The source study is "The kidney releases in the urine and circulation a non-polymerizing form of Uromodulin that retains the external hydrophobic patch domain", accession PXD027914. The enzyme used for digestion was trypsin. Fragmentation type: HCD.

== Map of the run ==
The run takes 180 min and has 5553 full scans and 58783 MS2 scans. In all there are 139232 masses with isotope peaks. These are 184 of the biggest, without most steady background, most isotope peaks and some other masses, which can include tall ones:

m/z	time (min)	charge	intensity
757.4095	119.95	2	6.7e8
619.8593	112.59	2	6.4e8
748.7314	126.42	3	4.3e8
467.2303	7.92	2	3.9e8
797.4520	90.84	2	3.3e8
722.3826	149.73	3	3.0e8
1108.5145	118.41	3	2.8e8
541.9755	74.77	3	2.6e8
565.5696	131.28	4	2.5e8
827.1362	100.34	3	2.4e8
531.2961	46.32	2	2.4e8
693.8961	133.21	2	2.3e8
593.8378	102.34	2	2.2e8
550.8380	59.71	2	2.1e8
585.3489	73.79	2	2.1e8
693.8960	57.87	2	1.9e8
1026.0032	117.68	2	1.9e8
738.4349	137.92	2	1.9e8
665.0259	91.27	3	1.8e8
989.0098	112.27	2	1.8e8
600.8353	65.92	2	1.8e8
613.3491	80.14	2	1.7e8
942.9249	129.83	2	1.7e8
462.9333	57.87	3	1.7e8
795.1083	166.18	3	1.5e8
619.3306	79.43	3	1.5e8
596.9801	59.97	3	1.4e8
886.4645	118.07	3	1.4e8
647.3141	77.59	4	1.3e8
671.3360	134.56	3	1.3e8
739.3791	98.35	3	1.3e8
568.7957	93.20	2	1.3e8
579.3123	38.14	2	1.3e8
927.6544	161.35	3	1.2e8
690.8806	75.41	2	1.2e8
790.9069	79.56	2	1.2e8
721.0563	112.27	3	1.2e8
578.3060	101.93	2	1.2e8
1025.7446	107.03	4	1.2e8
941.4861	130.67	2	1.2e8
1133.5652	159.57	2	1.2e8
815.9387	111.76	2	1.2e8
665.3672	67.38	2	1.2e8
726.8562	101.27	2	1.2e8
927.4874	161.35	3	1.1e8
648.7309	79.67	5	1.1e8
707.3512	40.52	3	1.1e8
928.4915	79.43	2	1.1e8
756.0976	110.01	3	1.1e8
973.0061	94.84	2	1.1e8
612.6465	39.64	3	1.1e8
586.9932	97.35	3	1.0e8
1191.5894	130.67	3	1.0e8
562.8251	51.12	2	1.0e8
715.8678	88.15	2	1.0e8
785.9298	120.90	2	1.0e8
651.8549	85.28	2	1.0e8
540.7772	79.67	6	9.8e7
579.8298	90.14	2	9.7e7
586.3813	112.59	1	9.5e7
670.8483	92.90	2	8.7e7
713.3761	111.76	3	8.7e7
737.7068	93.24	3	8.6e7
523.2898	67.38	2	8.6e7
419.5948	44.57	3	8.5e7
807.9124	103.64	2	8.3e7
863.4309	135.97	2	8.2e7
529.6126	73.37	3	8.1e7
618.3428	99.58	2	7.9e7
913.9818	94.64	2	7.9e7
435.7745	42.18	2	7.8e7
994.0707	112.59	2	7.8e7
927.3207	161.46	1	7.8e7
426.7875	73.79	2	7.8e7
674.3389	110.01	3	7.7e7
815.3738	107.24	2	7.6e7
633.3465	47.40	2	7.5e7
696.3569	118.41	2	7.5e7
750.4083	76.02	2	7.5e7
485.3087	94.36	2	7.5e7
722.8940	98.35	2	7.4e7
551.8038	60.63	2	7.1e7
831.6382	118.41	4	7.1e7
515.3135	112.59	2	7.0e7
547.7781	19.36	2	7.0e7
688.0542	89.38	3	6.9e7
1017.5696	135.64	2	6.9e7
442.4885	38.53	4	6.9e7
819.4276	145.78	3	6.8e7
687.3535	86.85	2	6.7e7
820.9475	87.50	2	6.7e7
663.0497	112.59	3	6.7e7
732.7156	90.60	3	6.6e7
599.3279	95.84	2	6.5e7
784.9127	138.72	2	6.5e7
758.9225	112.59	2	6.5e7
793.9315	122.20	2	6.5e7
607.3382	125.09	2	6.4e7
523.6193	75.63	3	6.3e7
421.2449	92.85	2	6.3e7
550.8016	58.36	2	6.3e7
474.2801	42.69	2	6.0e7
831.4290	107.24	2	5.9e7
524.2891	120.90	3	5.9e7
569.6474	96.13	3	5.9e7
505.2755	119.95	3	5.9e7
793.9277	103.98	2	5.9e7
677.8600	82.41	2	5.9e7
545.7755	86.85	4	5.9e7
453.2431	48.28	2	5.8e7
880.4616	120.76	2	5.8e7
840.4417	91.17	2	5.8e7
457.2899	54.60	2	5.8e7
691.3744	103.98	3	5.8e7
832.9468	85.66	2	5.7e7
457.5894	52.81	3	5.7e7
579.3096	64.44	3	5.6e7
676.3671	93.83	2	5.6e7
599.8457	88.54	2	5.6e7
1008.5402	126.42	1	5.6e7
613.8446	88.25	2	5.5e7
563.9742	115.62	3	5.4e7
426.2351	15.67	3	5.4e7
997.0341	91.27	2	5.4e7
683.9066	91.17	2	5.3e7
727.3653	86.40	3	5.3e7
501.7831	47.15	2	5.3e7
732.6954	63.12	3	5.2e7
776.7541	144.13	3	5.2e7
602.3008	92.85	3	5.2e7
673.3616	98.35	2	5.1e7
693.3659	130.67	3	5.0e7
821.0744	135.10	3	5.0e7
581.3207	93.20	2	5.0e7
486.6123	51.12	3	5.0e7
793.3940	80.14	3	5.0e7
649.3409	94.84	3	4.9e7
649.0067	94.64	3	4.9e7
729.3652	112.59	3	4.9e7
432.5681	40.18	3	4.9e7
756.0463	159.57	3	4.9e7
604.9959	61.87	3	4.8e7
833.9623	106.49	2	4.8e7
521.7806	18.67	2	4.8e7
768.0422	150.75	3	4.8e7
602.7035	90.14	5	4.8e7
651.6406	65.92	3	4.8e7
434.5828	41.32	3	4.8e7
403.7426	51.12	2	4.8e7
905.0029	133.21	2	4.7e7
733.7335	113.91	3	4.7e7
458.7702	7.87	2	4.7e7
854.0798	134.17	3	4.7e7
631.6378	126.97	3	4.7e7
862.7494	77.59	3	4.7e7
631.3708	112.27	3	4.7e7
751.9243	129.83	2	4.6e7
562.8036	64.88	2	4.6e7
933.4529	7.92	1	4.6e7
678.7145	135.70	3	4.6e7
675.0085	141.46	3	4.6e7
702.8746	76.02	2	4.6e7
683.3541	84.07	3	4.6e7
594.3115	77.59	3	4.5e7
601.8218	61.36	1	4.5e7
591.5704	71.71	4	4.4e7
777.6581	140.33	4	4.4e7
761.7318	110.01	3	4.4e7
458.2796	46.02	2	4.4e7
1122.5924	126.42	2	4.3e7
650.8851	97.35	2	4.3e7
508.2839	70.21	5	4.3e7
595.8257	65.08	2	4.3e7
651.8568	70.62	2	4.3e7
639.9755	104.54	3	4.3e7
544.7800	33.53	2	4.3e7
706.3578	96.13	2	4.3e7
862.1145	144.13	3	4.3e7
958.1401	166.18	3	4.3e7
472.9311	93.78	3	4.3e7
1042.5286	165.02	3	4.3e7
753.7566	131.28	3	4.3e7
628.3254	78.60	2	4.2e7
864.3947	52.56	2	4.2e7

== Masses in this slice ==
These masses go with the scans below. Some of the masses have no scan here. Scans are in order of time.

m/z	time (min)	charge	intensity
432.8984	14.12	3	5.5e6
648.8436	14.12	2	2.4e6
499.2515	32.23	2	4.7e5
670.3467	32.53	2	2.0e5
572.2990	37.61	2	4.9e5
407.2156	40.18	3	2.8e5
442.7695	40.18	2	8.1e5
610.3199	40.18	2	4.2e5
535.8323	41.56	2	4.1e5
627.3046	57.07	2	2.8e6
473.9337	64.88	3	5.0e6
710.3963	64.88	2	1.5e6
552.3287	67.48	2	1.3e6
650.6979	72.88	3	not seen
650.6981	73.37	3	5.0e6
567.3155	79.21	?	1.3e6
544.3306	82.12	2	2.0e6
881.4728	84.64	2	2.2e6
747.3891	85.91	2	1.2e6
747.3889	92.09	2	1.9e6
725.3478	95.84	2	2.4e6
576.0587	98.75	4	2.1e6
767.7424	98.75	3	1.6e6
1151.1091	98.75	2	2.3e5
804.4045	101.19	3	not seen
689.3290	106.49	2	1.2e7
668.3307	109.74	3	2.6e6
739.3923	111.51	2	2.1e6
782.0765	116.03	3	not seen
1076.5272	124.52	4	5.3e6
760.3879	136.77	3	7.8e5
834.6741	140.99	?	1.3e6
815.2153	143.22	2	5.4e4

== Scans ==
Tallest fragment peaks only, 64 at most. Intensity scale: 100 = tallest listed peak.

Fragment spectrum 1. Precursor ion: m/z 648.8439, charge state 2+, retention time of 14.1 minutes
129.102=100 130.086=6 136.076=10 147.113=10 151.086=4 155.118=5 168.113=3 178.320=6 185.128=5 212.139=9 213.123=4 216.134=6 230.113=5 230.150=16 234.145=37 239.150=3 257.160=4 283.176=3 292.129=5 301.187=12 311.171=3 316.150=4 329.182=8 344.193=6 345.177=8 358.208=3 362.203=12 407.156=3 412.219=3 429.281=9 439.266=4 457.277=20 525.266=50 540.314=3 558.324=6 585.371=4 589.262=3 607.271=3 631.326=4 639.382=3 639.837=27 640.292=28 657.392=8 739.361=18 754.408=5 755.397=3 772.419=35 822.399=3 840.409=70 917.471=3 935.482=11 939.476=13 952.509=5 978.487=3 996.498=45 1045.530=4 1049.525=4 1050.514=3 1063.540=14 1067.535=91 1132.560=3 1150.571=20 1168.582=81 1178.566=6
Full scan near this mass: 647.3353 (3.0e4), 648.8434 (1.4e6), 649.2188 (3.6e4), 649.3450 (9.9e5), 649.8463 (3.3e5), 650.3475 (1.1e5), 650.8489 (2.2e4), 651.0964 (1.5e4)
Sequence: KTAGVTVDYQSK
Confidence in the match: 0.99
Fragment assignments: y1-H2O at 129.10, y1-NH3 at 130.09, imm Y at 136.08, y1 at 147.11, b2-H2O at 212.14, b2-NH3 at 213.12, y2-H2O at 216.13, int. TAG at 230.11, b2 at 230.15, y2 at 234.15, b3-H2O at 283.18, int. YQ at 292.13, b3 at 301.19, int. TVD at 316.15, int. TAGV at 329.18, y3-H2O at 344.19, y3-NH3 at 345.18, b4 at 358.21, y3 at 362.20, int. DYQ at 407.16, a5 at 429.28, b5-H2O at 439.27, b5 at 457.28, y4 at 525.27, b6-H2O at 540.31, b6 at 558.32, b7-H2O at 639.38, precursor-H2O++ at 639.84, y5 at 640.29, b7 at 657.39, y6 at 739.36, b8-H2O at 754.41, b8-NH3 at 755.40, b8 at 772.42, y7-H2O at 822.40, y7 at 840.41, b9-H2O at 917.47, b9 at 935.48, y8 at 939.48, y9-H2O at 978.49, y9 at 996.50, b10-H2O at 1045.53, y10-H2O at 1049.53, y10-NH3 at 1050.51, b10 at 1063.54, y10 at 1067.54, b11-H2O at 1132.56, b11 at 1150.57, y11 at 1168.58

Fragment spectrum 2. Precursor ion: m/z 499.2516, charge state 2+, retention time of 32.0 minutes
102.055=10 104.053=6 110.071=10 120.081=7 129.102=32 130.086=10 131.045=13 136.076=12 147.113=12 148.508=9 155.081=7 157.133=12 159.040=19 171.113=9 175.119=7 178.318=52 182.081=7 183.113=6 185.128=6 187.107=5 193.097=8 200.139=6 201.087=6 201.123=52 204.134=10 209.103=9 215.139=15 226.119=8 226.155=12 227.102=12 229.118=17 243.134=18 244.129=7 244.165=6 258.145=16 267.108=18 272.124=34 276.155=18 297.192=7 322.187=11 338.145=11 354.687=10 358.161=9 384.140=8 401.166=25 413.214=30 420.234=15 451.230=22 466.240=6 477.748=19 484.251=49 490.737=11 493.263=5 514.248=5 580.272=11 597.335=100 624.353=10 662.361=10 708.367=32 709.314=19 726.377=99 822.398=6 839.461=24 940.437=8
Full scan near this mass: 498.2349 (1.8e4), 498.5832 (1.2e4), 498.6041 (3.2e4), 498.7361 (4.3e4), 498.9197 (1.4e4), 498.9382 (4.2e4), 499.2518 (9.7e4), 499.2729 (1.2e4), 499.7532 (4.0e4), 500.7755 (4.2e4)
Sequence: [+43.0058]-DLELAHEK
Confidence in the match: 0.90
Fragment assignments: imm E at 102.06, imm H at 110.07, y1-H2O at 129.10, y1-NH3 at 130.09, a1 at 131.05, y1 at 147.11, int. LA-CO at 157.13, b1 at 159.04, int. LA at 185.13, int. AH at 209.10, int. LE-CO at 215.14, int. LE at 243.13, a2 at 244.13, y2-H2O at 258.15, int. HE at 267.11, b2 at 272.12, y2 at 276.16, int. LAH at 322.19, int. AHE at 338.15, y6-H2O++ at 354.69, b3 at 401.17, y3 at 413.21, y7++ at 420.23, int. ELAH at 451.23, y4-H2O at 466.24, y4 at 484.25, precursor-NH3++ at 490.74, b4 at 514.25, y5 at 597.34, y6-H2O at 708.37, y6 at 726.38, y7 at 839.46

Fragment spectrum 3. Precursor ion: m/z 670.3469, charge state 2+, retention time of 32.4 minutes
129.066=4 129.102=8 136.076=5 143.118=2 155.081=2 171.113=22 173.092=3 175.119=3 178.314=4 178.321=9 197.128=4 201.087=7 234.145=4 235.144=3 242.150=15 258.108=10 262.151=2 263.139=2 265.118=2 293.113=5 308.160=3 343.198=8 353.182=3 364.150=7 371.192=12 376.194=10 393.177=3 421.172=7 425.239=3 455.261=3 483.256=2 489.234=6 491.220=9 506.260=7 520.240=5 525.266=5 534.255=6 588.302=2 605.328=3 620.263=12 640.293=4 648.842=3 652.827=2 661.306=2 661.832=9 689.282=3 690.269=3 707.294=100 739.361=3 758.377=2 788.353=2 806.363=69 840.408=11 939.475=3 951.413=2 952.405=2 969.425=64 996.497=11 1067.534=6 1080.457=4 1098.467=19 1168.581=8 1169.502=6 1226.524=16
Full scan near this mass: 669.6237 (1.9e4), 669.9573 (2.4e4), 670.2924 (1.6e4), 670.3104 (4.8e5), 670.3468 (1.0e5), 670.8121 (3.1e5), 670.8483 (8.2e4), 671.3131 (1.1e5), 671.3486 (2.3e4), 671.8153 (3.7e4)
Sequence: [+43.0058]-KTAGVTVDYQSK
Confidence in the match: 0.30
Could also be: K[+43.0058]TAGVTVDYQSK, 0.10; other, 0.60
The site of the modification is ambiguous.
Fragment assignments under the best match: y1-H2O at 129.10, imm Y at 136.08, y2 at 234.15, b5-NH3 at 483.26, y4 at 525.27, y5 at 640.29, precursor-NH3++ at 661.83, y6 at 739.36, y7 at 840.41, y8 at 939.48, y9 at 996.50, y10 at 1067.53, y11 at 1168.58

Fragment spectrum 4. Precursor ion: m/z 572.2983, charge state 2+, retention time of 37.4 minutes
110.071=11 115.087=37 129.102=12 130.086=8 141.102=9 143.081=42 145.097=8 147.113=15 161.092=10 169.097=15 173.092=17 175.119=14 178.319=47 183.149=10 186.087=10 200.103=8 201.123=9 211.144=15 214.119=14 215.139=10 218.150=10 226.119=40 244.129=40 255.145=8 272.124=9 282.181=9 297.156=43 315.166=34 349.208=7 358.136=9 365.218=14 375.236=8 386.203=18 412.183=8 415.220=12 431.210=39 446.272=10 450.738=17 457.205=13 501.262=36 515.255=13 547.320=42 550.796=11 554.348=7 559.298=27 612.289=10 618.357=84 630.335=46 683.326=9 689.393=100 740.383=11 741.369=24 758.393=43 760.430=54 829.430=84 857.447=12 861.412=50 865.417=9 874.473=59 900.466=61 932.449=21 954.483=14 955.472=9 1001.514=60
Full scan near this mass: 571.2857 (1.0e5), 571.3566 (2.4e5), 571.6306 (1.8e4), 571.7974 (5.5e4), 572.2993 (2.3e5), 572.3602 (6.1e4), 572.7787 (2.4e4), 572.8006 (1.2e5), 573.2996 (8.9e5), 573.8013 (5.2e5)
Sequence: [+43.0058]-VTAAQAGHFAK
Confidence in the match: 0.90
Fragment assignments: imm H at 110.07, a1 at 115.09, y1-H2O at 129.10, y1-NH3 at 130.09, b1 at 143.08, int. TA-CO at 145.10, y1 at 147.11, int. TA at 173.09, int. AQ at 200.10, y2-NH3 at 201.12, y2 at 218.15, b2-H2O at 226.12, b2 at 244.13, b3-H2O at 297.16, b3 at 315.17, y3 at 365.22, b4 at 386.20, y8++ at 415.22, y9++ at 450.74, y10++ at 501.26, y5 at 559.30, y6 at 630.34, y7-NH3 at 741.37, y7 at 758.39, y8 at 829.43, y9 at 900.47, y10 at 1001.51

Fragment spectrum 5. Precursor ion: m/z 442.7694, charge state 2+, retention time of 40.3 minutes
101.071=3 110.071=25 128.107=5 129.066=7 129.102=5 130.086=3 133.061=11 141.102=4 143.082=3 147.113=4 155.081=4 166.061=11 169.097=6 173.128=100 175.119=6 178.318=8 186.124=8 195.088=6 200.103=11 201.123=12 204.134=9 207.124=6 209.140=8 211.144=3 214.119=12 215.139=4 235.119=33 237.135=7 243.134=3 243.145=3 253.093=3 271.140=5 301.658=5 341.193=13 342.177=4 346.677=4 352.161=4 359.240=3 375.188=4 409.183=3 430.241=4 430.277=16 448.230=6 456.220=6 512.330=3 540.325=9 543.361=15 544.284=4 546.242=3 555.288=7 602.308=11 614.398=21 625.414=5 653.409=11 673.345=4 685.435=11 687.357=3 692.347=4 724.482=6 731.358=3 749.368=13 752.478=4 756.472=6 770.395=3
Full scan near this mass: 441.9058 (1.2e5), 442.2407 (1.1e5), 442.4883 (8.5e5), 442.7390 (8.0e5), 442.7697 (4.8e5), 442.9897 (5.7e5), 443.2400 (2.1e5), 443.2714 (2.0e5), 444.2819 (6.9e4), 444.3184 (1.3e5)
Sequence: GAAAAIAAIR
Confidence in the match: 0.99
Fragment assignments: a2 at 101.07, b2 at 129.07, y1 at 175.12, b3 at 200.10, a4 at 243.15, b4 at 271.14, b5 at 342.18, y3 at 359.24, y4 at 430.28, y5 at 543.36, y6 at 614.40, y7 at 685.44, y8 at 756.47
Another precursor seems to contribute: SLPHVNVGTIGHVDHGK (4+, m/z 442.49): y1 at 147.11, b2 at 201.12, y2 at 204.13, y3 at 341.19, y4 at 456.22, y5 at 555.29, y6 at 692.35, y7 at 749.37

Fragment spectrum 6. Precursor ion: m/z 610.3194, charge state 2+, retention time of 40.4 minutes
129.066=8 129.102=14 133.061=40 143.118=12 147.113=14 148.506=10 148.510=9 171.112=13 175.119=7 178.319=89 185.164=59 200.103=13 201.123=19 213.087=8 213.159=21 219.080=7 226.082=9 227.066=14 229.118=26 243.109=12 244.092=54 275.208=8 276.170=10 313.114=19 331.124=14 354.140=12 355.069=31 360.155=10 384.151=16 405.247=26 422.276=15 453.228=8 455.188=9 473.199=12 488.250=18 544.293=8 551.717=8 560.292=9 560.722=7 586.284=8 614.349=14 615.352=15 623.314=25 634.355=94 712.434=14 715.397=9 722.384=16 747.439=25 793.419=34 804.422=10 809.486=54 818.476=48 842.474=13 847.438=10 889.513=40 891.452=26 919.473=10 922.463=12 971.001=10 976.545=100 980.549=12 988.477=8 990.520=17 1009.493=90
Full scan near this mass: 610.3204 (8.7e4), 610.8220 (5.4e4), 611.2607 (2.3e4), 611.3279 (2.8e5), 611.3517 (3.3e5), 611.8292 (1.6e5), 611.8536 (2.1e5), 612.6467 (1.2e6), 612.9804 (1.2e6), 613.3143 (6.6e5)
Sequence: DQSAALPDFKK
Confidence in the match: 0.99
Fragment assignments: y1-H2O at 129.10, y1 at 147.11, b2-H2O at 226.08, b2-NH3 at 227.07, b2 at 244.09, y2 at 275.21, b3-H2O at 313.11, b3 at 331.12, int. PDF at 360.16, b4-H2O at 384.15, y3-NH3 at 405.25, y3 at 422.28, b5-H2O at 455.19, b5 at 473.20, int. PDFK at 488.25, y10-NH3++ at 544.29, b6 at 586.28, y5 at 634.36, y6 at 747.44, y7 at 818.48, y8 at 889.51, y9 at 976.55

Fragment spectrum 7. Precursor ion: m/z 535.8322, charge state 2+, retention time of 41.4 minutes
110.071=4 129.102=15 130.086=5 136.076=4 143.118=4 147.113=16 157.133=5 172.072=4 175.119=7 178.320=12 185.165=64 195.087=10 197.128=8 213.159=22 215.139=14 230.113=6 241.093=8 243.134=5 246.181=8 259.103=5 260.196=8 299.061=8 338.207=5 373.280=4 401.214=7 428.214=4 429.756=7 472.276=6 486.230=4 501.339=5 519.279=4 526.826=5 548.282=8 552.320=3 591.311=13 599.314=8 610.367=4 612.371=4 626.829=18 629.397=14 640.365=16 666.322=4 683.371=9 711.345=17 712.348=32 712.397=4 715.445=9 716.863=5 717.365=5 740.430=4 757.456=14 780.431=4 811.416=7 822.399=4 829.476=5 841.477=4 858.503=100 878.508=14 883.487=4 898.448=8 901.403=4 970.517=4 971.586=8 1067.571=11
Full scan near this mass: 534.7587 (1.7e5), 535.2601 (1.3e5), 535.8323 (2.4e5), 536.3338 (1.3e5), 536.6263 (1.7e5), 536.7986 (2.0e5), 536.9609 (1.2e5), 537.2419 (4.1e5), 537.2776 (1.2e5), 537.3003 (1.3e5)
Sequence: VITQQQLLK
Confidence in the match: 0.99
Fragment assignments: y1-H2O at 129.10, y1-NH3 at 130.09, y1 at 147.11, a2 at 185.17, int. IT-H2O at 197.13, b2 at 213.16, int. IT at 215.14, int. TQ at 230.11, y2 at 260.20, y3 at 373.28, y7++ at 429.76, int. TQQQ at 486.23, y4 at 501.34, precursor-H2O++ at 526.83, y5-NH3 at 612.37, y5 at 629.40, y6-NH3 at 740.43, y6 at 757.46, y7-NH3 at 841.48, y7 at 858.50, y8 at 971.59
Another precursor seems to contribute: ELIANPSDKPAPEVK (3+, m/z 536.63): b2 at 243.13, y2 at 246.18, y4 at 472.28, y6 at 640.37, y8 at 883.49, y9 at 970.52, y10 at 1067.57

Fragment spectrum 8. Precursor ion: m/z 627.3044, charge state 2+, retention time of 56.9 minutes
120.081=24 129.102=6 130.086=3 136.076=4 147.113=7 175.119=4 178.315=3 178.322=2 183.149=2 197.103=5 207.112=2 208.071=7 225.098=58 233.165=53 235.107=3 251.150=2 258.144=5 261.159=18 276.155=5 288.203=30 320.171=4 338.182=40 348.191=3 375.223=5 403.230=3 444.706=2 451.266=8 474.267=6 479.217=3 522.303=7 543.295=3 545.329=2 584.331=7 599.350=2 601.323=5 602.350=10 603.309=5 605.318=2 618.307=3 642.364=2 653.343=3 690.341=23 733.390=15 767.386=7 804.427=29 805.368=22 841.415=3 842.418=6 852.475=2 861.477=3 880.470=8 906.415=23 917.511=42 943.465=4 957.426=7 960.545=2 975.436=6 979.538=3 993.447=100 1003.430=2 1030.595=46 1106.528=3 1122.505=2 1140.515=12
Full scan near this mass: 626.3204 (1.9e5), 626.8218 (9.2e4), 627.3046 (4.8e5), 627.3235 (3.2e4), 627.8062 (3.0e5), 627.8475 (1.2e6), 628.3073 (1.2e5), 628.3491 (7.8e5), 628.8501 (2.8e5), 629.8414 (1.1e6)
Sequence: LFSTDSEADLR
Confidence in the match: 0.99
Fragment assignments: imm F at 120.08, y1 at 175.12, int. FS-CO at 207.11, a2 at 233.17, int. FS at 235.11, b2 at 261.16, y2 at 288.20, b3 at 348.19, y3 at 403.23, y8-H2O++ at 444.71, y4 at 474.27, y5 at 603.31, y6 at 690.34, y7 at 805.37, y8 at 906.42, y9-H2O at 975.44, y9 at 993.45, y10-H2O at 1122.51, y10 at 1140.52
Another precursor seems to contribute: SHLLAMGGLVEK (2+, m/z 627.85): y1 at 147.11, b2 at 225.10, y2 at 276.16, b3 at 338.18, y3 at 375.22, b4 at 451.27, b5 at 522.30, y5 at 545.33, y6 at 602.35, b6 at 653.34, y7 at 733.39, b8 at 767.39, y8 at 804.43, b9 at 880.47, y9 at 917.51, b10 at 979.54, y10 at 1030.60

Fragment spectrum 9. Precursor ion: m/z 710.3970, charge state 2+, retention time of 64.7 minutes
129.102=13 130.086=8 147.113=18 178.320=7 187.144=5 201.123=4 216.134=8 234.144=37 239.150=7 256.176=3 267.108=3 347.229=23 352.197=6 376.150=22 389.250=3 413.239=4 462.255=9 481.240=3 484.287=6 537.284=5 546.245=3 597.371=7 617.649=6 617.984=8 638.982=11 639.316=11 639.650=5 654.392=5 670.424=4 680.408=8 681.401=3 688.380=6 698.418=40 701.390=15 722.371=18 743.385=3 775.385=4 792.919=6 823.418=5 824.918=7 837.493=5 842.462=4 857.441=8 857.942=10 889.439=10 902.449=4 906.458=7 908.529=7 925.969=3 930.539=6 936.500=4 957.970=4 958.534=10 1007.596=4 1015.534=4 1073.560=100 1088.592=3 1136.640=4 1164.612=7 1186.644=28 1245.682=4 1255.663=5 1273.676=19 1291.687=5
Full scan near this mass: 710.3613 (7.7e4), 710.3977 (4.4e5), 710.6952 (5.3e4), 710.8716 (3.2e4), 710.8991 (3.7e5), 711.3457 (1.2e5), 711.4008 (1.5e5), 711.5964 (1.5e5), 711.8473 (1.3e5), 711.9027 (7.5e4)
Sequence: VRVELTPYDLSK
Confidence in the match: 0.99
Fragment assignments: y1-H2O at 129.10, y1-NH3 at 130.09, y1 at 147.11, int. LS at 201.12, y2-H2O at 216.13, y2 at 234.14, b2-NH3 at 239.15, b2 at 256.18, y3 at 347.23, int. PYD at 376.15, y4 at 462.26, b4 at 484.29, b9++ at 537.28, b5 at 597.37, a6 at 670.42, b6-H2O at 680.41, b6 at 698.42, precursor-H2O++ at 701.39, y6 at 722.37, y7 at 823.42, a8 at 930.54, y8 at 936.50, b8 at 958.53, b9 at 1073.56, y10 at 1164.61, b10 at 1186.64, a11 at 1245.68, b11-H2O at 1255.66, b11 at 1273.68

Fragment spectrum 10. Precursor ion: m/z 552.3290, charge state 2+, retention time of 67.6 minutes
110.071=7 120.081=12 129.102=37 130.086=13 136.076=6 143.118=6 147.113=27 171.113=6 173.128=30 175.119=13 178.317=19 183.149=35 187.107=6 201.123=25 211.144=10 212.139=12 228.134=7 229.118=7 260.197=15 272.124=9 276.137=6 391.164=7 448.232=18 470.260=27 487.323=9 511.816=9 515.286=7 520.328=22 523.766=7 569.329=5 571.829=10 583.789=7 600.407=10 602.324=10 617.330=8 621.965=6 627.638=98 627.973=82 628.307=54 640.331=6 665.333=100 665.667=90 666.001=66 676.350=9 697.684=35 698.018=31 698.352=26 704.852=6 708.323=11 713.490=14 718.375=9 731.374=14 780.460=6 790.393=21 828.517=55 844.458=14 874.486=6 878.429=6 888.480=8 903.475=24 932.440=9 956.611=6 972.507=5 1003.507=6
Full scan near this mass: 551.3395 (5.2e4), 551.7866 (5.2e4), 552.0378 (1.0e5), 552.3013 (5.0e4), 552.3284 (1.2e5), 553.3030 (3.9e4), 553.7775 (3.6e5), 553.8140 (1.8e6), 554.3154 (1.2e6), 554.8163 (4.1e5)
Sequence: M[+15.9949]KDLLNLLK
Confidence in the match: 0.99
Fragment assignments: y1-H2O at 129.10, y1-NH3 at 130.09, y1 at 147.11, b2-CH4SO at 212.14, y2 at 260.20, b2 at 276.14, b3 at 391.16, y4 at 487.32, precursor-CH4SO++ at 520.33, y5 at 600.41, b5 at 617.33, y6 at 713.49, b6 at 731.37, b7-CH4SO at 780.46, y7 at 828.52, b7 at 844.46, y8 at 956.61

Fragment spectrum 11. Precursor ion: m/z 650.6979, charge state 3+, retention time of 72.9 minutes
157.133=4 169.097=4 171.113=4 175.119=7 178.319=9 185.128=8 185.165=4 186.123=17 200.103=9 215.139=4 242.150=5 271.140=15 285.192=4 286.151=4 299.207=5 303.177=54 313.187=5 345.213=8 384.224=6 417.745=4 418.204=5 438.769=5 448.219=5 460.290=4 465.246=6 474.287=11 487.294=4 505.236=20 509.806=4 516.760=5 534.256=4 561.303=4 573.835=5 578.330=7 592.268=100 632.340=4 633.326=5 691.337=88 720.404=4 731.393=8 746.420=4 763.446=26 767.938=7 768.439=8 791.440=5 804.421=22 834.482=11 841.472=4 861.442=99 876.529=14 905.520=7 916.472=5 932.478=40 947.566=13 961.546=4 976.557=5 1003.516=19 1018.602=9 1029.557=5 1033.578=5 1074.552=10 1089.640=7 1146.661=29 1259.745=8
Sequence: LGKPNGPVLAAAGLVSSDQR
Confidence in the match: 0.90
Could also be: IGKPNGPVLAAAGLVSSDQR, 0.10
The sequence fits with Ile and with Leu.
Fragment assignments under the best match: int. LA-CO at 157.13, b2 at 171.11, y1 at 175.12, int. LA at 185.13, int. GK at 186.12, int. AAG at 200.10, int. AGL at 242.15, int. AAAG at 271.14, y2-NH3 at 286.15, b3 at 299.21, y2 at 303.18, int. AAGL at 313.19, y3 at 418.20, b9++ at 438.77, int. PNGPV at 465.25, b10++ at 474.29, y4 at 505.24, b11++ at 509.81, b13++ at 573.84, int. PNGPVL at 578.33, y5 at 592.27, y6 at 691.34, b8-NH3 at 746.42, b8 at 763.45, y7 at 804.42, y8 at 861.44, b9 at 876.53, y9 at 932.48, b10 at 947.57, y10 at 1003.52, b11 at 1018.60, y11 at 1074.55, b12 at 1089.64, b13 at 1146.66, b14 at 1259.75

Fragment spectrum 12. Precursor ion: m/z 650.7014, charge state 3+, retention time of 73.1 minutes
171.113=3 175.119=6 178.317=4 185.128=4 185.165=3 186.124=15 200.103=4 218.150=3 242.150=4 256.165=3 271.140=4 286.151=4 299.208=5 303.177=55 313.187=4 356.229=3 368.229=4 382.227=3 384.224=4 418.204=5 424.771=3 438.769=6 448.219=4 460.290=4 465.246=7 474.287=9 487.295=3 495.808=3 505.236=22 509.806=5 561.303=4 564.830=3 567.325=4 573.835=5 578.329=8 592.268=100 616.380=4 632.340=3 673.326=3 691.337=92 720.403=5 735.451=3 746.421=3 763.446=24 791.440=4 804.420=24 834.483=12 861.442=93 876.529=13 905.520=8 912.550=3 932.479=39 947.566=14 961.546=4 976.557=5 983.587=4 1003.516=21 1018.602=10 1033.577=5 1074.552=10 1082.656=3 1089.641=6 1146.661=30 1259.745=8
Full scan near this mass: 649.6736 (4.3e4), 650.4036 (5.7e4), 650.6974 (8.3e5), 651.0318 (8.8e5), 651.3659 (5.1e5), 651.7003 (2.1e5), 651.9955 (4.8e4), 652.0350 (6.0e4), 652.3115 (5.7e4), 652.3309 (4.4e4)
Same precursor as scan 11 and at about the same time. The peaks in common include that scan's y4, y5, y6, y7, y8, y9, y10 and y11.
Sequence: LGKPNGPVLAAAGLVSSDQR
Confidence in the match: 0.80
Could also be: IGKPNGPVLAAAGLVSSDQR, 0.10
The sequence fits with Ile and with Leu.
Fragment assignments under the best match: b2 at 171.11, y1 at 175.12, int. LA at 185.13, int. GK at 186.12, int. AAG at 200.10, int. AGL at 242.15, int. LAA at 256.17, int. AAAG at 271.14, y2-NH3 at 286.15, b3 at 299.21, y2 at 303.18, int. AAGL at 313.19, b8++ at 382.23, y3 at 418.20, b9++ at 438.77, int. PNGPV at 465.25, b10++ at 474.29, y4 at 505.24, b11++ at 509.81, b13-H2O++ at 564.83, b6 at 567.33, b13++ at 573.84, int. PNGPVL at 578.33, y5 at 592.27, y6-H2O at 673.33, y6 at 691.34, a8 at 735.45, b8-NH3 at 746.42, b8 at 763.45, y7 at 804.42, y8 at 861.44, b9 at 876.53, y9 at 932.48, b10 at 947.57, y10 at 1003.52, b11 at 1018.60, y11 at 1074.55, b12 at 1089.64, b13 at 1146.66, b14 at 1259.75

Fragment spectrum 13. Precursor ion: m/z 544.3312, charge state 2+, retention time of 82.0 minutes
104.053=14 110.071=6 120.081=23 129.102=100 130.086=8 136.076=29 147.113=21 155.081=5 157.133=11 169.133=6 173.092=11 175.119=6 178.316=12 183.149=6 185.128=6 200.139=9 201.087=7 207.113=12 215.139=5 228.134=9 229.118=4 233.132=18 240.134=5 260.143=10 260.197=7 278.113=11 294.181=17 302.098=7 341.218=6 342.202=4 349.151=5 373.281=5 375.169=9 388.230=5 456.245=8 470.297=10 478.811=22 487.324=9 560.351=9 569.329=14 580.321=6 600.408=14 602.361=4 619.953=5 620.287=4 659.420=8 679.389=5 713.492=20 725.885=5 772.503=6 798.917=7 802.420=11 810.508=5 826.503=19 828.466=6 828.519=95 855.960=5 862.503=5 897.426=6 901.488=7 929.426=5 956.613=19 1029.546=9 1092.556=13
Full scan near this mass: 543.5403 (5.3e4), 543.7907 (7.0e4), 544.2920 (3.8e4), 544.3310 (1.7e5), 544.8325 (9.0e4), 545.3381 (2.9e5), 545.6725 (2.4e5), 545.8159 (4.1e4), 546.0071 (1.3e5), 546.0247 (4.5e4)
Relative to scan 10, the neutral mass is about 16.00 Da lighter. Recurring here: that scan's y1, y2, y4, y5, y6, y7 and y8. Shifted by that mass: scan 10's b2 to 260.14, b3 to 375.17, b7 to 828.47.
Sequence: MKDLLNLLK
Confidence in the match: 0.99
Fragment assignments: imm M at 104.05, y1-H2O at 129.10, y1-NH3 at 130.09, y1 at 147.11, b2 at 260.14, y2 at 260.20, int. LLN at 341.22, int. DLL at 342.20, y3 at 373.28, b3 at 375.17, int. DLLN at 456.25, y4-NH3 at 470.30, y8++ at 478.81, y4 at 487.32, y5 at 600.41, y6 at 713.49, y7-H2O at 810.51, b7 at 828.47, y7 at 828.52, y8 at 956.61

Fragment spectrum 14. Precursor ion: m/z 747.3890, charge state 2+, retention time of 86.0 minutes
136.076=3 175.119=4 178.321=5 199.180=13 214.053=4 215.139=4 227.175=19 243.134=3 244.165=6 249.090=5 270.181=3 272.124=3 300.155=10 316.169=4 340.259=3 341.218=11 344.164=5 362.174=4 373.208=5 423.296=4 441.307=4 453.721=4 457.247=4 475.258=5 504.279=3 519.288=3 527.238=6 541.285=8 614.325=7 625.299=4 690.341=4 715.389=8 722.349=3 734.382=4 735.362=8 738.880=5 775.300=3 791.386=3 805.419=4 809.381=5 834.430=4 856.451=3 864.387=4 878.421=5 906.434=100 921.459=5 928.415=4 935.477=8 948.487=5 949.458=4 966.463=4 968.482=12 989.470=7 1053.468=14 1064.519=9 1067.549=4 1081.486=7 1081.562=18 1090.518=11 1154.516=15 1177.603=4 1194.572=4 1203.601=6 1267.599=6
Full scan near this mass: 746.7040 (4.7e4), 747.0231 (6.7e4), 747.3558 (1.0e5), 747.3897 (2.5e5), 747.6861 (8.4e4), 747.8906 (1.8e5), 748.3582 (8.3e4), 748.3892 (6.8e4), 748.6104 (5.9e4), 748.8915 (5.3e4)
Sequence: LLLTM[+15.9949]PSSMSIER
Confidence in the match: 0.50
Could also be: LLLTM[+15.9949]PSSMSLER, 0.50
The sequence fits with Ile and with Leu.
Fragment assignments under the best match: y1 at 175.12, a2 at 199.18, int. LT at 215.14, b2 at 227.18, int. IE at 243.13, int. TM[+15.9949] at 249.09, int. PSS at 272.12, b3 at 340.26, int. LTM[+15.9949]-H2O at 344.16, int. LTM[+15.9949] at 362.17, b4-H2O at 423.30, b4 at 441.31, y8++ at 453.72, int. LLTM[+15.9949] at 475.26, y4 at 504.28, y9++ at 527.24, y11-H2O++ at 625.30, precursor-CH4SO++ at 715.39, y6 at 722.35, precursor-NH3++ at 738.88, y7 at 809.38, y8 at 906.43, y9-CH4SO at 989.47, y9 at 1053.47, y10-CH4SO at 1090.52, y10 at 1154.52, y11-CH4SO at 1203.60, y11 at 1267.60

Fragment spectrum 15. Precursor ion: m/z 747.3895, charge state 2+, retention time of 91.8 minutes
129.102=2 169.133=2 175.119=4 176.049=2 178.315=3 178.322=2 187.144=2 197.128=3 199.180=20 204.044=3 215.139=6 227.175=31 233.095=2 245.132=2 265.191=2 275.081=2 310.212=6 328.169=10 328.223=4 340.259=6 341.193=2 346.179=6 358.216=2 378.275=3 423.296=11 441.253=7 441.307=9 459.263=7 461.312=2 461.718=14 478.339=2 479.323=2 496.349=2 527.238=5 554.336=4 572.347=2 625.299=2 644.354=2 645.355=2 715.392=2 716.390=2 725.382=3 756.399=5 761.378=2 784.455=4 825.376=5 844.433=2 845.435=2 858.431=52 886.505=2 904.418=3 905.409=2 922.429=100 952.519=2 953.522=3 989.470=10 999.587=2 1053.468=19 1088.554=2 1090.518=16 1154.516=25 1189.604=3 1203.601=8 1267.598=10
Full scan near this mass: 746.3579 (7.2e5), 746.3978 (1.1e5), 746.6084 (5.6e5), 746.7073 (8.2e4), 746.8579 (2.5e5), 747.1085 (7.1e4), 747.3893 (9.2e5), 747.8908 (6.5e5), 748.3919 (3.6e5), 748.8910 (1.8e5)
Sequence: LLLTMPSSM[+15.9949]SIER
Confidence in the match: 0.50
Could also be: LLLTMPSSM[+15.9949]SLER, 0.50
The sequence fits with Ile and with Leu.
Fragment assignments under the best match: y1 at 175.12, int. LT-CO at 187.14, int. LT-H2O at 197.13, a2 at 199.18, int. LT at 215.14, b2 at 227.18, int. TM at 233.10, int. LLT-H2O at 310.21, int. LTM-H2O at 328.17, int. LLT at 328.22, b3 at 340.26, int. LTM at 346.18, b4-H2O at 423.30, b4 at 441.31, int. LLTM at 459.26, y8++ at 461.72, y9++ at 527.24, b5-H2O at 554.34, b5 at 572.35, y11-H2O++ at 625.30, precursor-CH4SO++ at 715.39, y7-CH4SO at 761.38, y7 at 825.38, y8-CH4SO at 858.43, y8-H2O at 904.42, y8-NH3 at 905.41, y8 at 922.43, y9-CH4SO at 989.47, y9 at 1053.47, y10-CH4SO at 1090.52, y10 at 1154.52, y11-CH4SO at 1203.60, y11 at 1267.60

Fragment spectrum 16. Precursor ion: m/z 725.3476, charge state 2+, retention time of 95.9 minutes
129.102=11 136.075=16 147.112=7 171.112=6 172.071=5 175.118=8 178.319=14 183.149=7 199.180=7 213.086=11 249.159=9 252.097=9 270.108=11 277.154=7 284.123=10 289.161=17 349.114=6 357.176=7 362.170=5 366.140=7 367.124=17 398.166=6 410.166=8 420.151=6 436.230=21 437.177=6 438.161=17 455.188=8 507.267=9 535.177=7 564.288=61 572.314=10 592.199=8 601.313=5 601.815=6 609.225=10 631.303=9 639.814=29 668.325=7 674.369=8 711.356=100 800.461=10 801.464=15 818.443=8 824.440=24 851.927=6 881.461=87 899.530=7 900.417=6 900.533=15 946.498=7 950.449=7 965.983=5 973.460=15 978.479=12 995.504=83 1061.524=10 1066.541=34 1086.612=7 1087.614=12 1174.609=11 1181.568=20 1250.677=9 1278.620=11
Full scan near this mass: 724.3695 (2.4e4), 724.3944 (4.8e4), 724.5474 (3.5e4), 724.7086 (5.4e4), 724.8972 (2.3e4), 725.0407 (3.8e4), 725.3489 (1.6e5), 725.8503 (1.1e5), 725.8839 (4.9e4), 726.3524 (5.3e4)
Sequence: NGPDANGLFGAFGGR
Confidence in the match: 0.99
Fragment assignments: int. GL at 171.11, b2 at 172.07, y1 at 175.12, int. PD at 213.09, b3-NH3 at 252.10, int. GPD at 270.11, int. PDA at 284.12, y3 at 289.16, b4-H2O at 366.14, b4-NH3 at 367.12, int. PDAN at 398.17, y4 at 436.23, b5-H2O at 437.18, b5-NH3 at 438.16, b5 at 455.19, y5 at 507.27, y6 at 564.29, b7-NH3 at 609.23, y13-NH3++ at 631.30, y13++ at 639.81, y14++ at 668.33, y7 at 711.36, y8 at 824.44, y9 at 881.46, y10-NH3 at 978.48, y10 at 995.50, y11 at 1066.54, y12 at 1181.57, y13 at 1278.62

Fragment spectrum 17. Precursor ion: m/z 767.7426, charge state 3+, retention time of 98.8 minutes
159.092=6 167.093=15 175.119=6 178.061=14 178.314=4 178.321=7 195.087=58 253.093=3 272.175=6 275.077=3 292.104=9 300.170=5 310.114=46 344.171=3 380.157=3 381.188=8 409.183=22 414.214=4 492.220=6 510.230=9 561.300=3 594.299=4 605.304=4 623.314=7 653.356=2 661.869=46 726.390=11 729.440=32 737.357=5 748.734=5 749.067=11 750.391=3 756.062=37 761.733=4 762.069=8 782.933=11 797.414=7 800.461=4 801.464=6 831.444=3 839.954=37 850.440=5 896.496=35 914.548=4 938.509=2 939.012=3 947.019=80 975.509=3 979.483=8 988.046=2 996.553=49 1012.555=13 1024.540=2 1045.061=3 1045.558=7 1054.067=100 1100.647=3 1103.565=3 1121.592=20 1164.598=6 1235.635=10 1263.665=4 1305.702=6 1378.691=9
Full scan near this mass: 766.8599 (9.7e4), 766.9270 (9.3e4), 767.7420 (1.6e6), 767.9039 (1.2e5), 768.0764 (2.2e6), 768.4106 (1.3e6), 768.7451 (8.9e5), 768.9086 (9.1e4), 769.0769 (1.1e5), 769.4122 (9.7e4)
Sequence: GHDVTLNLEPGRPADGLVVWR
Confidence in the match: 0.99
Fragment assignments: imm W at 159.09, a2 at 167.09, y1 at 175.12, b2 at 195.09, int. HD at 253.09, b3-H2O at 292.10, b3 at 310.11, y2-NH3 at 344.17, a4 at 381.19, b4 at 409.18, b5-H2O at 492.22, b5 at 510.23, int. PGRPAD at 594.30, b6-H2O at 605.30, b6 at 623.31, y12-NH3++ at 653.36, y12++ at 661.87, y13++ at 726.39, y6 at 729.44, b7 at 737.36, y20+++ at 748.73, y20+++ isotope at 749.07, precursor-H2O+++ at 761.73, precursor-NH3+++ at 762.07, y14++ at 782.93, y15-NH3++ at 831.44, y15++ at 839.95, b8 at 850.44, y16++ at 896.50, y17-NH3++ at 938.51, y17-NH3++ isotope at 939.01, y17++ at 947.02, b9 at 979.48, y18-NH3++ at 988.05, y18++ at 996.55, y9 at 1012.56, y19-H2O++ at 1045.06, y19-NH3++ at 1045.56, y19++ at 1054.07, y12-NH3 at 1305.70

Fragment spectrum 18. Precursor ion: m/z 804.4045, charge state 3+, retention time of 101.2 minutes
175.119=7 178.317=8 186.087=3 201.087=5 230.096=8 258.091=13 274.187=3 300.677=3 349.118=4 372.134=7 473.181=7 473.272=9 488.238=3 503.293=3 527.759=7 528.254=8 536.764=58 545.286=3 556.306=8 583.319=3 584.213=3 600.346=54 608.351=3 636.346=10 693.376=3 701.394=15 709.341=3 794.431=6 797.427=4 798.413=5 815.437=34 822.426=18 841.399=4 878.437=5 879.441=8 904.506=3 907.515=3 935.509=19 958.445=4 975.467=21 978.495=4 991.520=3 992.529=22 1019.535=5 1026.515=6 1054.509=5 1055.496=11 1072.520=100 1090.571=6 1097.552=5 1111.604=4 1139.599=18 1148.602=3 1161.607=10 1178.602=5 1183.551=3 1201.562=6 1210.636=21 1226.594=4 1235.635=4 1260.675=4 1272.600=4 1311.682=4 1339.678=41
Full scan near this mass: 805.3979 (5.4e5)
Sequence: IGQSLHWLGFAEPC[+57.0215]NTPTQVR
Confidence in the match: 0.99
Fragment assignments: y1 at 175.12, int. GQ at 186.09, int. AE at 201.09, int. PC[+57.0215]-CO at 230.10, int. PC[+57.0215] at 258.09, y2 at 274.19, y5++ at 300.68, int. PC[+57.0215]N at 372.13, int. PC[+57.0215]NT at 473.18, y8++ at 488.24, y4 at 503.29, y9-H2O++ at 527.76, y9-NH3++ at 528.25, y9++ at 536.76, y5-NH3 at 583.32, y5 at 600.35, a6 at 608.35, b6 at 636.35, y6 at 701.39, a7 at 794.43, y7-H2O at 797.43, y7 at 815.44, b7 at 822.43, a8 at 907.52, b8 at 935.51, y8-NH3 at 958.45, y8 at 975.47, b9 at 992.53, y9-H2O at 1054.51, y9-NH3 at 1055.50, y9 at 1072.52, a10 at 1111.60, b10 at 1139.60, y10-H2O at 1183.55, y10 at 1201.56, b11 at 1210.64, y11 at 1272.60, a12 at 1311.68, b12 at 1339.68

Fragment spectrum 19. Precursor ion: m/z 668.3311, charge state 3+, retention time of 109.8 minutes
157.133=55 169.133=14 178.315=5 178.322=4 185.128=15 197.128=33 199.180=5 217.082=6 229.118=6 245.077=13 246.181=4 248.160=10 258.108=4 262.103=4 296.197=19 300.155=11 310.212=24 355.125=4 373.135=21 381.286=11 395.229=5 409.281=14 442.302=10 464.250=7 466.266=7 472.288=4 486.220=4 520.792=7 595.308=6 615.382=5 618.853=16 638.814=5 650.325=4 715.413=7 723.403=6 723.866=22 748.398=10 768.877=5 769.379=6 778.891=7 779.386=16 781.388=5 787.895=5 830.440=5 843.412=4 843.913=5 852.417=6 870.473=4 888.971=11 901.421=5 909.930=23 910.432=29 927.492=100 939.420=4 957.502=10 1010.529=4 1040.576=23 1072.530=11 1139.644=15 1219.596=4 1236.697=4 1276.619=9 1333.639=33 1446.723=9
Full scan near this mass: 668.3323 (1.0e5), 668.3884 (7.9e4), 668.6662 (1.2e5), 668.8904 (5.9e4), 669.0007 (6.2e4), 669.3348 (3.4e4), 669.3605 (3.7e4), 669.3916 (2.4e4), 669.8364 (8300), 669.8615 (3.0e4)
Sequence: AIDEQLGGFDSFKEAFTK
Confidence in the match: 0.99
Fragment assignments: a2 at 157.13, b2 at 185.13, y2 at 248.16, b3 at 300.16, int. DEQ-H2O at 355.13, int. DEQ at 373.14, y3 at 395.23, y4 at 466.27, int. IDEQ at 486.22, y5 at 595.31, y11++ at 638.81, y6 at 723.40, y13++ at 723.87, y14-H2O++ at 778.89, y14-NH3++ at 779.39, y14++ at 787.90, y15-H2O++ at 843.41, y15-H2O++ isotope at 843.91, y15++ at 852.42, y7 at 870.47, y16-NH3++ at 901.42, y16++ at 909.93, y16++ isotope at 910.43, y8 at 957.50, y9 at 1072.53, y10 at 1219.60, y11 at 1276.62, y12 at 1333.64, y13 at 1446.72
Another precursor seems to contribute: VPVLPDWSPVVK (2+, m/z 668.39): b2 at 197.13, y2 at 246.18, b3 at 296.20, b4 at 409.28, y4 at 442.30, y6 at 715.41, y7 at 830.44, y8 at 927.49, y9 at 1040.58, y10 at 1139.64, y11 at 1236.70

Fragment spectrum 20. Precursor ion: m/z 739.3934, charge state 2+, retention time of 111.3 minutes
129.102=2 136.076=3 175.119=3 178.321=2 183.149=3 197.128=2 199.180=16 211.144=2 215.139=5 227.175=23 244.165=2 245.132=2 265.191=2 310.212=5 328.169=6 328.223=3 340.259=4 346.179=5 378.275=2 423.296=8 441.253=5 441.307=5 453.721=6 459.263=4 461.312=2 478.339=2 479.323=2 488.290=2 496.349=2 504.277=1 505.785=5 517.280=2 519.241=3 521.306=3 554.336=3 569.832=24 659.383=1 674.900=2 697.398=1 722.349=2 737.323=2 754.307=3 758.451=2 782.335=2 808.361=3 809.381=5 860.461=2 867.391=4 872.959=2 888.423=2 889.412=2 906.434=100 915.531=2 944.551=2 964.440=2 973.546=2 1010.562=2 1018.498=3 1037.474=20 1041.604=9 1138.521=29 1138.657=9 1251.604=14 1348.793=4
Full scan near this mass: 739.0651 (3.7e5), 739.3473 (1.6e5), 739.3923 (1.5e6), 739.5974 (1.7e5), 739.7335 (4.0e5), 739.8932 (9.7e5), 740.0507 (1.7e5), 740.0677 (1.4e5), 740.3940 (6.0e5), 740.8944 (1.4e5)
Sequence: LLLTMPSSMSIER
Confidence in the match: 0.50
Could also be: LLLTMPSSMSLER, 0.50
The sequence fits with Ile and with Leu.
Fragment assignments under the best match: y1 at 175.12, int. LT-H2O at 197.13, a2 at 199.18, int. LT at 215.14, b2 at 227.18, int. LLT-H2O at 310.21, int. LTM-H2O at 328.17, int. LLT at 328.22, b3 at 340.26, int. LTM at 346.18, b4-H2O at 423.30, b4 at 441.31, y8++ at 453.72, int. LLTM at 459.26, y4 at 504.28, y9++ at 519.24, b5-H2O at 554.34, y6 at 722.35, y7 at 809.38, y8-H2O at 888.42, y8-NH3 at 889.41, y8 at 906.43, y9 at 1037.47, y10 at 1138.52, y11 at 1251.60

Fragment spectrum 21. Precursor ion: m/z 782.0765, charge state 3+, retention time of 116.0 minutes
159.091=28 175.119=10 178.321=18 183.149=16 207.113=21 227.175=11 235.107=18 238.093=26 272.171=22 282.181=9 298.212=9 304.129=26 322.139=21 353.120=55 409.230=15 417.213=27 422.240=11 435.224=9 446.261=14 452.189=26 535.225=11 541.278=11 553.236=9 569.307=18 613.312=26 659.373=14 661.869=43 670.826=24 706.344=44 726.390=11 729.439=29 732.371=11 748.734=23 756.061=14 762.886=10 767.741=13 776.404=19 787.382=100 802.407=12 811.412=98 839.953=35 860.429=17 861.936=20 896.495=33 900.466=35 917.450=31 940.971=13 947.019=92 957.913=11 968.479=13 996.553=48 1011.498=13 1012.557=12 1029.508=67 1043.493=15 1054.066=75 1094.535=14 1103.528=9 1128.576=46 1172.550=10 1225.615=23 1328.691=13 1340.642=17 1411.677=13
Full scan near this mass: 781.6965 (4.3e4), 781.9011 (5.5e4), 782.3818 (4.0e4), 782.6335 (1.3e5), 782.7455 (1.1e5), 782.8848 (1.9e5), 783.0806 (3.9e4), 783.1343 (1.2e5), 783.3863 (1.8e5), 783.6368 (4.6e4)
Against scan 17, the neutral mass is about 43.00 Da heavier. Recurring here: scan 17's y12++, y13++, y15++, y16++, y17++, y18++, y19++ and y20+++. Moved by the same mass: that scan's b2 to 238.09, b3 to 353.12, b4 to 452.19, b5 to 553.24.
Sequence: [+43.0058]-GHDVTLNLEPGRPADGLVVWR
Confidence in the match: 0.80
Could also be: other, 0.20
Fragment assignments: imm W at 159.09, y1 at 175.12, b2 at 238.09, b3 at 353.12, b4 at 452.19, b5-H2O at 535.23, b5 at 553.24, y12++ at 661.87, y13++ at 726.39, y6 at 729.44, y20+++ at 748.73, precursor-NH3+++ at 776.40, y15++ at 839.95, y16++ at 896.50, y17++ at 947.02, y18++ at 996.55, y9 at 1012.56, y19++ at 1054.07

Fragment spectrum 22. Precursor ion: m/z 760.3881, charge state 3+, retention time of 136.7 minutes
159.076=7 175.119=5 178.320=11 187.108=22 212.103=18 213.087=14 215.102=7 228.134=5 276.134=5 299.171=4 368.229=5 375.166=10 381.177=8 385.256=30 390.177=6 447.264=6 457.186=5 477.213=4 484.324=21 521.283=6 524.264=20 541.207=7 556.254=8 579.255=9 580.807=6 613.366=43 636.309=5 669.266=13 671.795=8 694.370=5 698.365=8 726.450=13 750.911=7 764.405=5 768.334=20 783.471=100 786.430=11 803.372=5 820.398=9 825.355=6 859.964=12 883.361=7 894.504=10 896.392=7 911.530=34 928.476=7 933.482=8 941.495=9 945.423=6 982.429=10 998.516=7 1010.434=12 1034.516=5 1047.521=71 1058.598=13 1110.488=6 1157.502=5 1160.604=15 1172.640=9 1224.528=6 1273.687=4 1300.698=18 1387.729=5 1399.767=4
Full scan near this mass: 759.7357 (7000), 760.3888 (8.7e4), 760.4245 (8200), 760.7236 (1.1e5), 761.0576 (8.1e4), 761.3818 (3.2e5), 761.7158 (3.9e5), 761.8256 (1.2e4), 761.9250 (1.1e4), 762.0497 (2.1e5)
Sequence: DAPNYFALNILPADKDAFGAR
Confidence in the match: 0.99
Fragment assignments: a2 at 159.08, y1 at 175.12, int. AFG at 276.13, int. ALN at 299.17, int. PNY at 375.17, y5 at 521.28, y10++ at 524.26, y11++ at 580.81, y6 at 636.31, y13++ at 694.37, y19+++ at 698.37, y14++ at 750.91, y7 at 764.41, y15++ at 786.43, y16++ at 859.96, y17++ at 941.50, y18++ at 998.52, y10 at 1047.52, y11 at 1160.60, y12 at 1273.69, y13 at 1387.73
Another precursor seems to contribute: DVPDPAC[+57.0215]QVGANFQGIEVPLR (3+, m/z 761.38): b2 at 215.10, y3 at 385.26, y4 at 484.32, y5 at 613.37, y6 at 726.45, y7 at 783.47, b8 at 883.36, y8 at 911.53, b9 at 982.43, y9 at 1058.60, b11 at 1110.49, y10 at 1172.64, b12 at 1224.53, y12 at 1300.70, y13 at 1399.77

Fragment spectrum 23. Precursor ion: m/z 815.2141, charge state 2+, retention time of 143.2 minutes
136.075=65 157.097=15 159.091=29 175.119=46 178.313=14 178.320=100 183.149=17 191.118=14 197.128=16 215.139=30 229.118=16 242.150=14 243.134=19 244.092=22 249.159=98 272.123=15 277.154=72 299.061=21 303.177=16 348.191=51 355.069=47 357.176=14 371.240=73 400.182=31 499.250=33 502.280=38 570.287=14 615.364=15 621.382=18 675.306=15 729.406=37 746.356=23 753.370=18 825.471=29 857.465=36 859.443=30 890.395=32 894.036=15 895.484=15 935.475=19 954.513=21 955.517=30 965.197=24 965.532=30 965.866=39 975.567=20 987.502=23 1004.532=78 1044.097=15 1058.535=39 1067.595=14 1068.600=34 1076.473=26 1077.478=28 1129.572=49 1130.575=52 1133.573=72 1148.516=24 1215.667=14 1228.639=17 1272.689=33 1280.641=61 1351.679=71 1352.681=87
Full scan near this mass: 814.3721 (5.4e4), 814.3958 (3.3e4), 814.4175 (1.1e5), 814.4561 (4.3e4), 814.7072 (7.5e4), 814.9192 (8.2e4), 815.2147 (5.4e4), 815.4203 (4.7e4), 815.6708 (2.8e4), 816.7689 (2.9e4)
Sequence: unknown

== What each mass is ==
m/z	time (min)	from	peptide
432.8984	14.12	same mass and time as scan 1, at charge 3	KTAGVTVDYQSK
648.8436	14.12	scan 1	KTAGVTVDYQSK
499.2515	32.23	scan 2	[+43.0058]-DLELAHEK
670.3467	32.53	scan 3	[+43.0058]-KTAGVTVDYQSK (only a guess)
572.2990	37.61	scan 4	[+43.0058]-VTAAQAGHFAK
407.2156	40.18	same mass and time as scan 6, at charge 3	DQSAALPDFKK
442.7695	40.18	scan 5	GAAAAIAAIR
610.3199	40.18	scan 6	DQSAALPDFKK
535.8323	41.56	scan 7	VITQQQLLK
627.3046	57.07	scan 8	LFSTDSEADLR
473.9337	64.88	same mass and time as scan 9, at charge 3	VRVELTPYDLSK
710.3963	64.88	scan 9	VRVELTPYDLSK
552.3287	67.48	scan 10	M[+15.9949]KDLLNLLK
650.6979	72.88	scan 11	LGKPNGPVLAAAGLVSSDQR
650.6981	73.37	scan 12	LGKPNGPVLAAAGLVSSDQR (I or L uncertain)
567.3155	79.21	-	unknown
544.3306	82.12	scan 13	MKDLLNLLK
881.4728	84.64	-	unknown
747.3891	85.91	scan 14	LLLTM[+15.9949]PSSMSIER (I or L uncertain)
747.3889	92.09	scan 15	LLLTMPSSM[+15.9949]SIER (I or L uncertain)
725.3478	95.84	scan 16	NGPDANGLFGAFGGR
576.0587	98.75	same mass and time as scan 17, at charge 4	GHDVTLNLEPGRPADGLVVWR
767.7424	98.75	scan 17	GHDVTLNLEPGRPADGLVVWR
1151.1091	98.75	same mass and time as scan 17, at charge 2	GHDVTLNLEPGRPADGLVVWR
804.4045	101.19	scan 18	IGQSLHWLGFAEPC[+57.0215]NTPTQVR
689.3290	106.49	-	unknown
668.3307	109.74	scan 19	AIDEQLGGFDSFKEAFTK
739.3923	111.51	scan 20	LLLTMPSSMSIER (I or L uncertain)
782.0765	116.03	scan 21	[+43.0058]-GHDVTLNLEPGRPADGLVVWR (uncertain)
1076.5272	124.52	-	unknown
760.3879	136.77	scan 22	DAPNYFALNILPADKDAFGAR
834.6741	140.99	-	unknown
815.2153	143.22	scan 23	unknown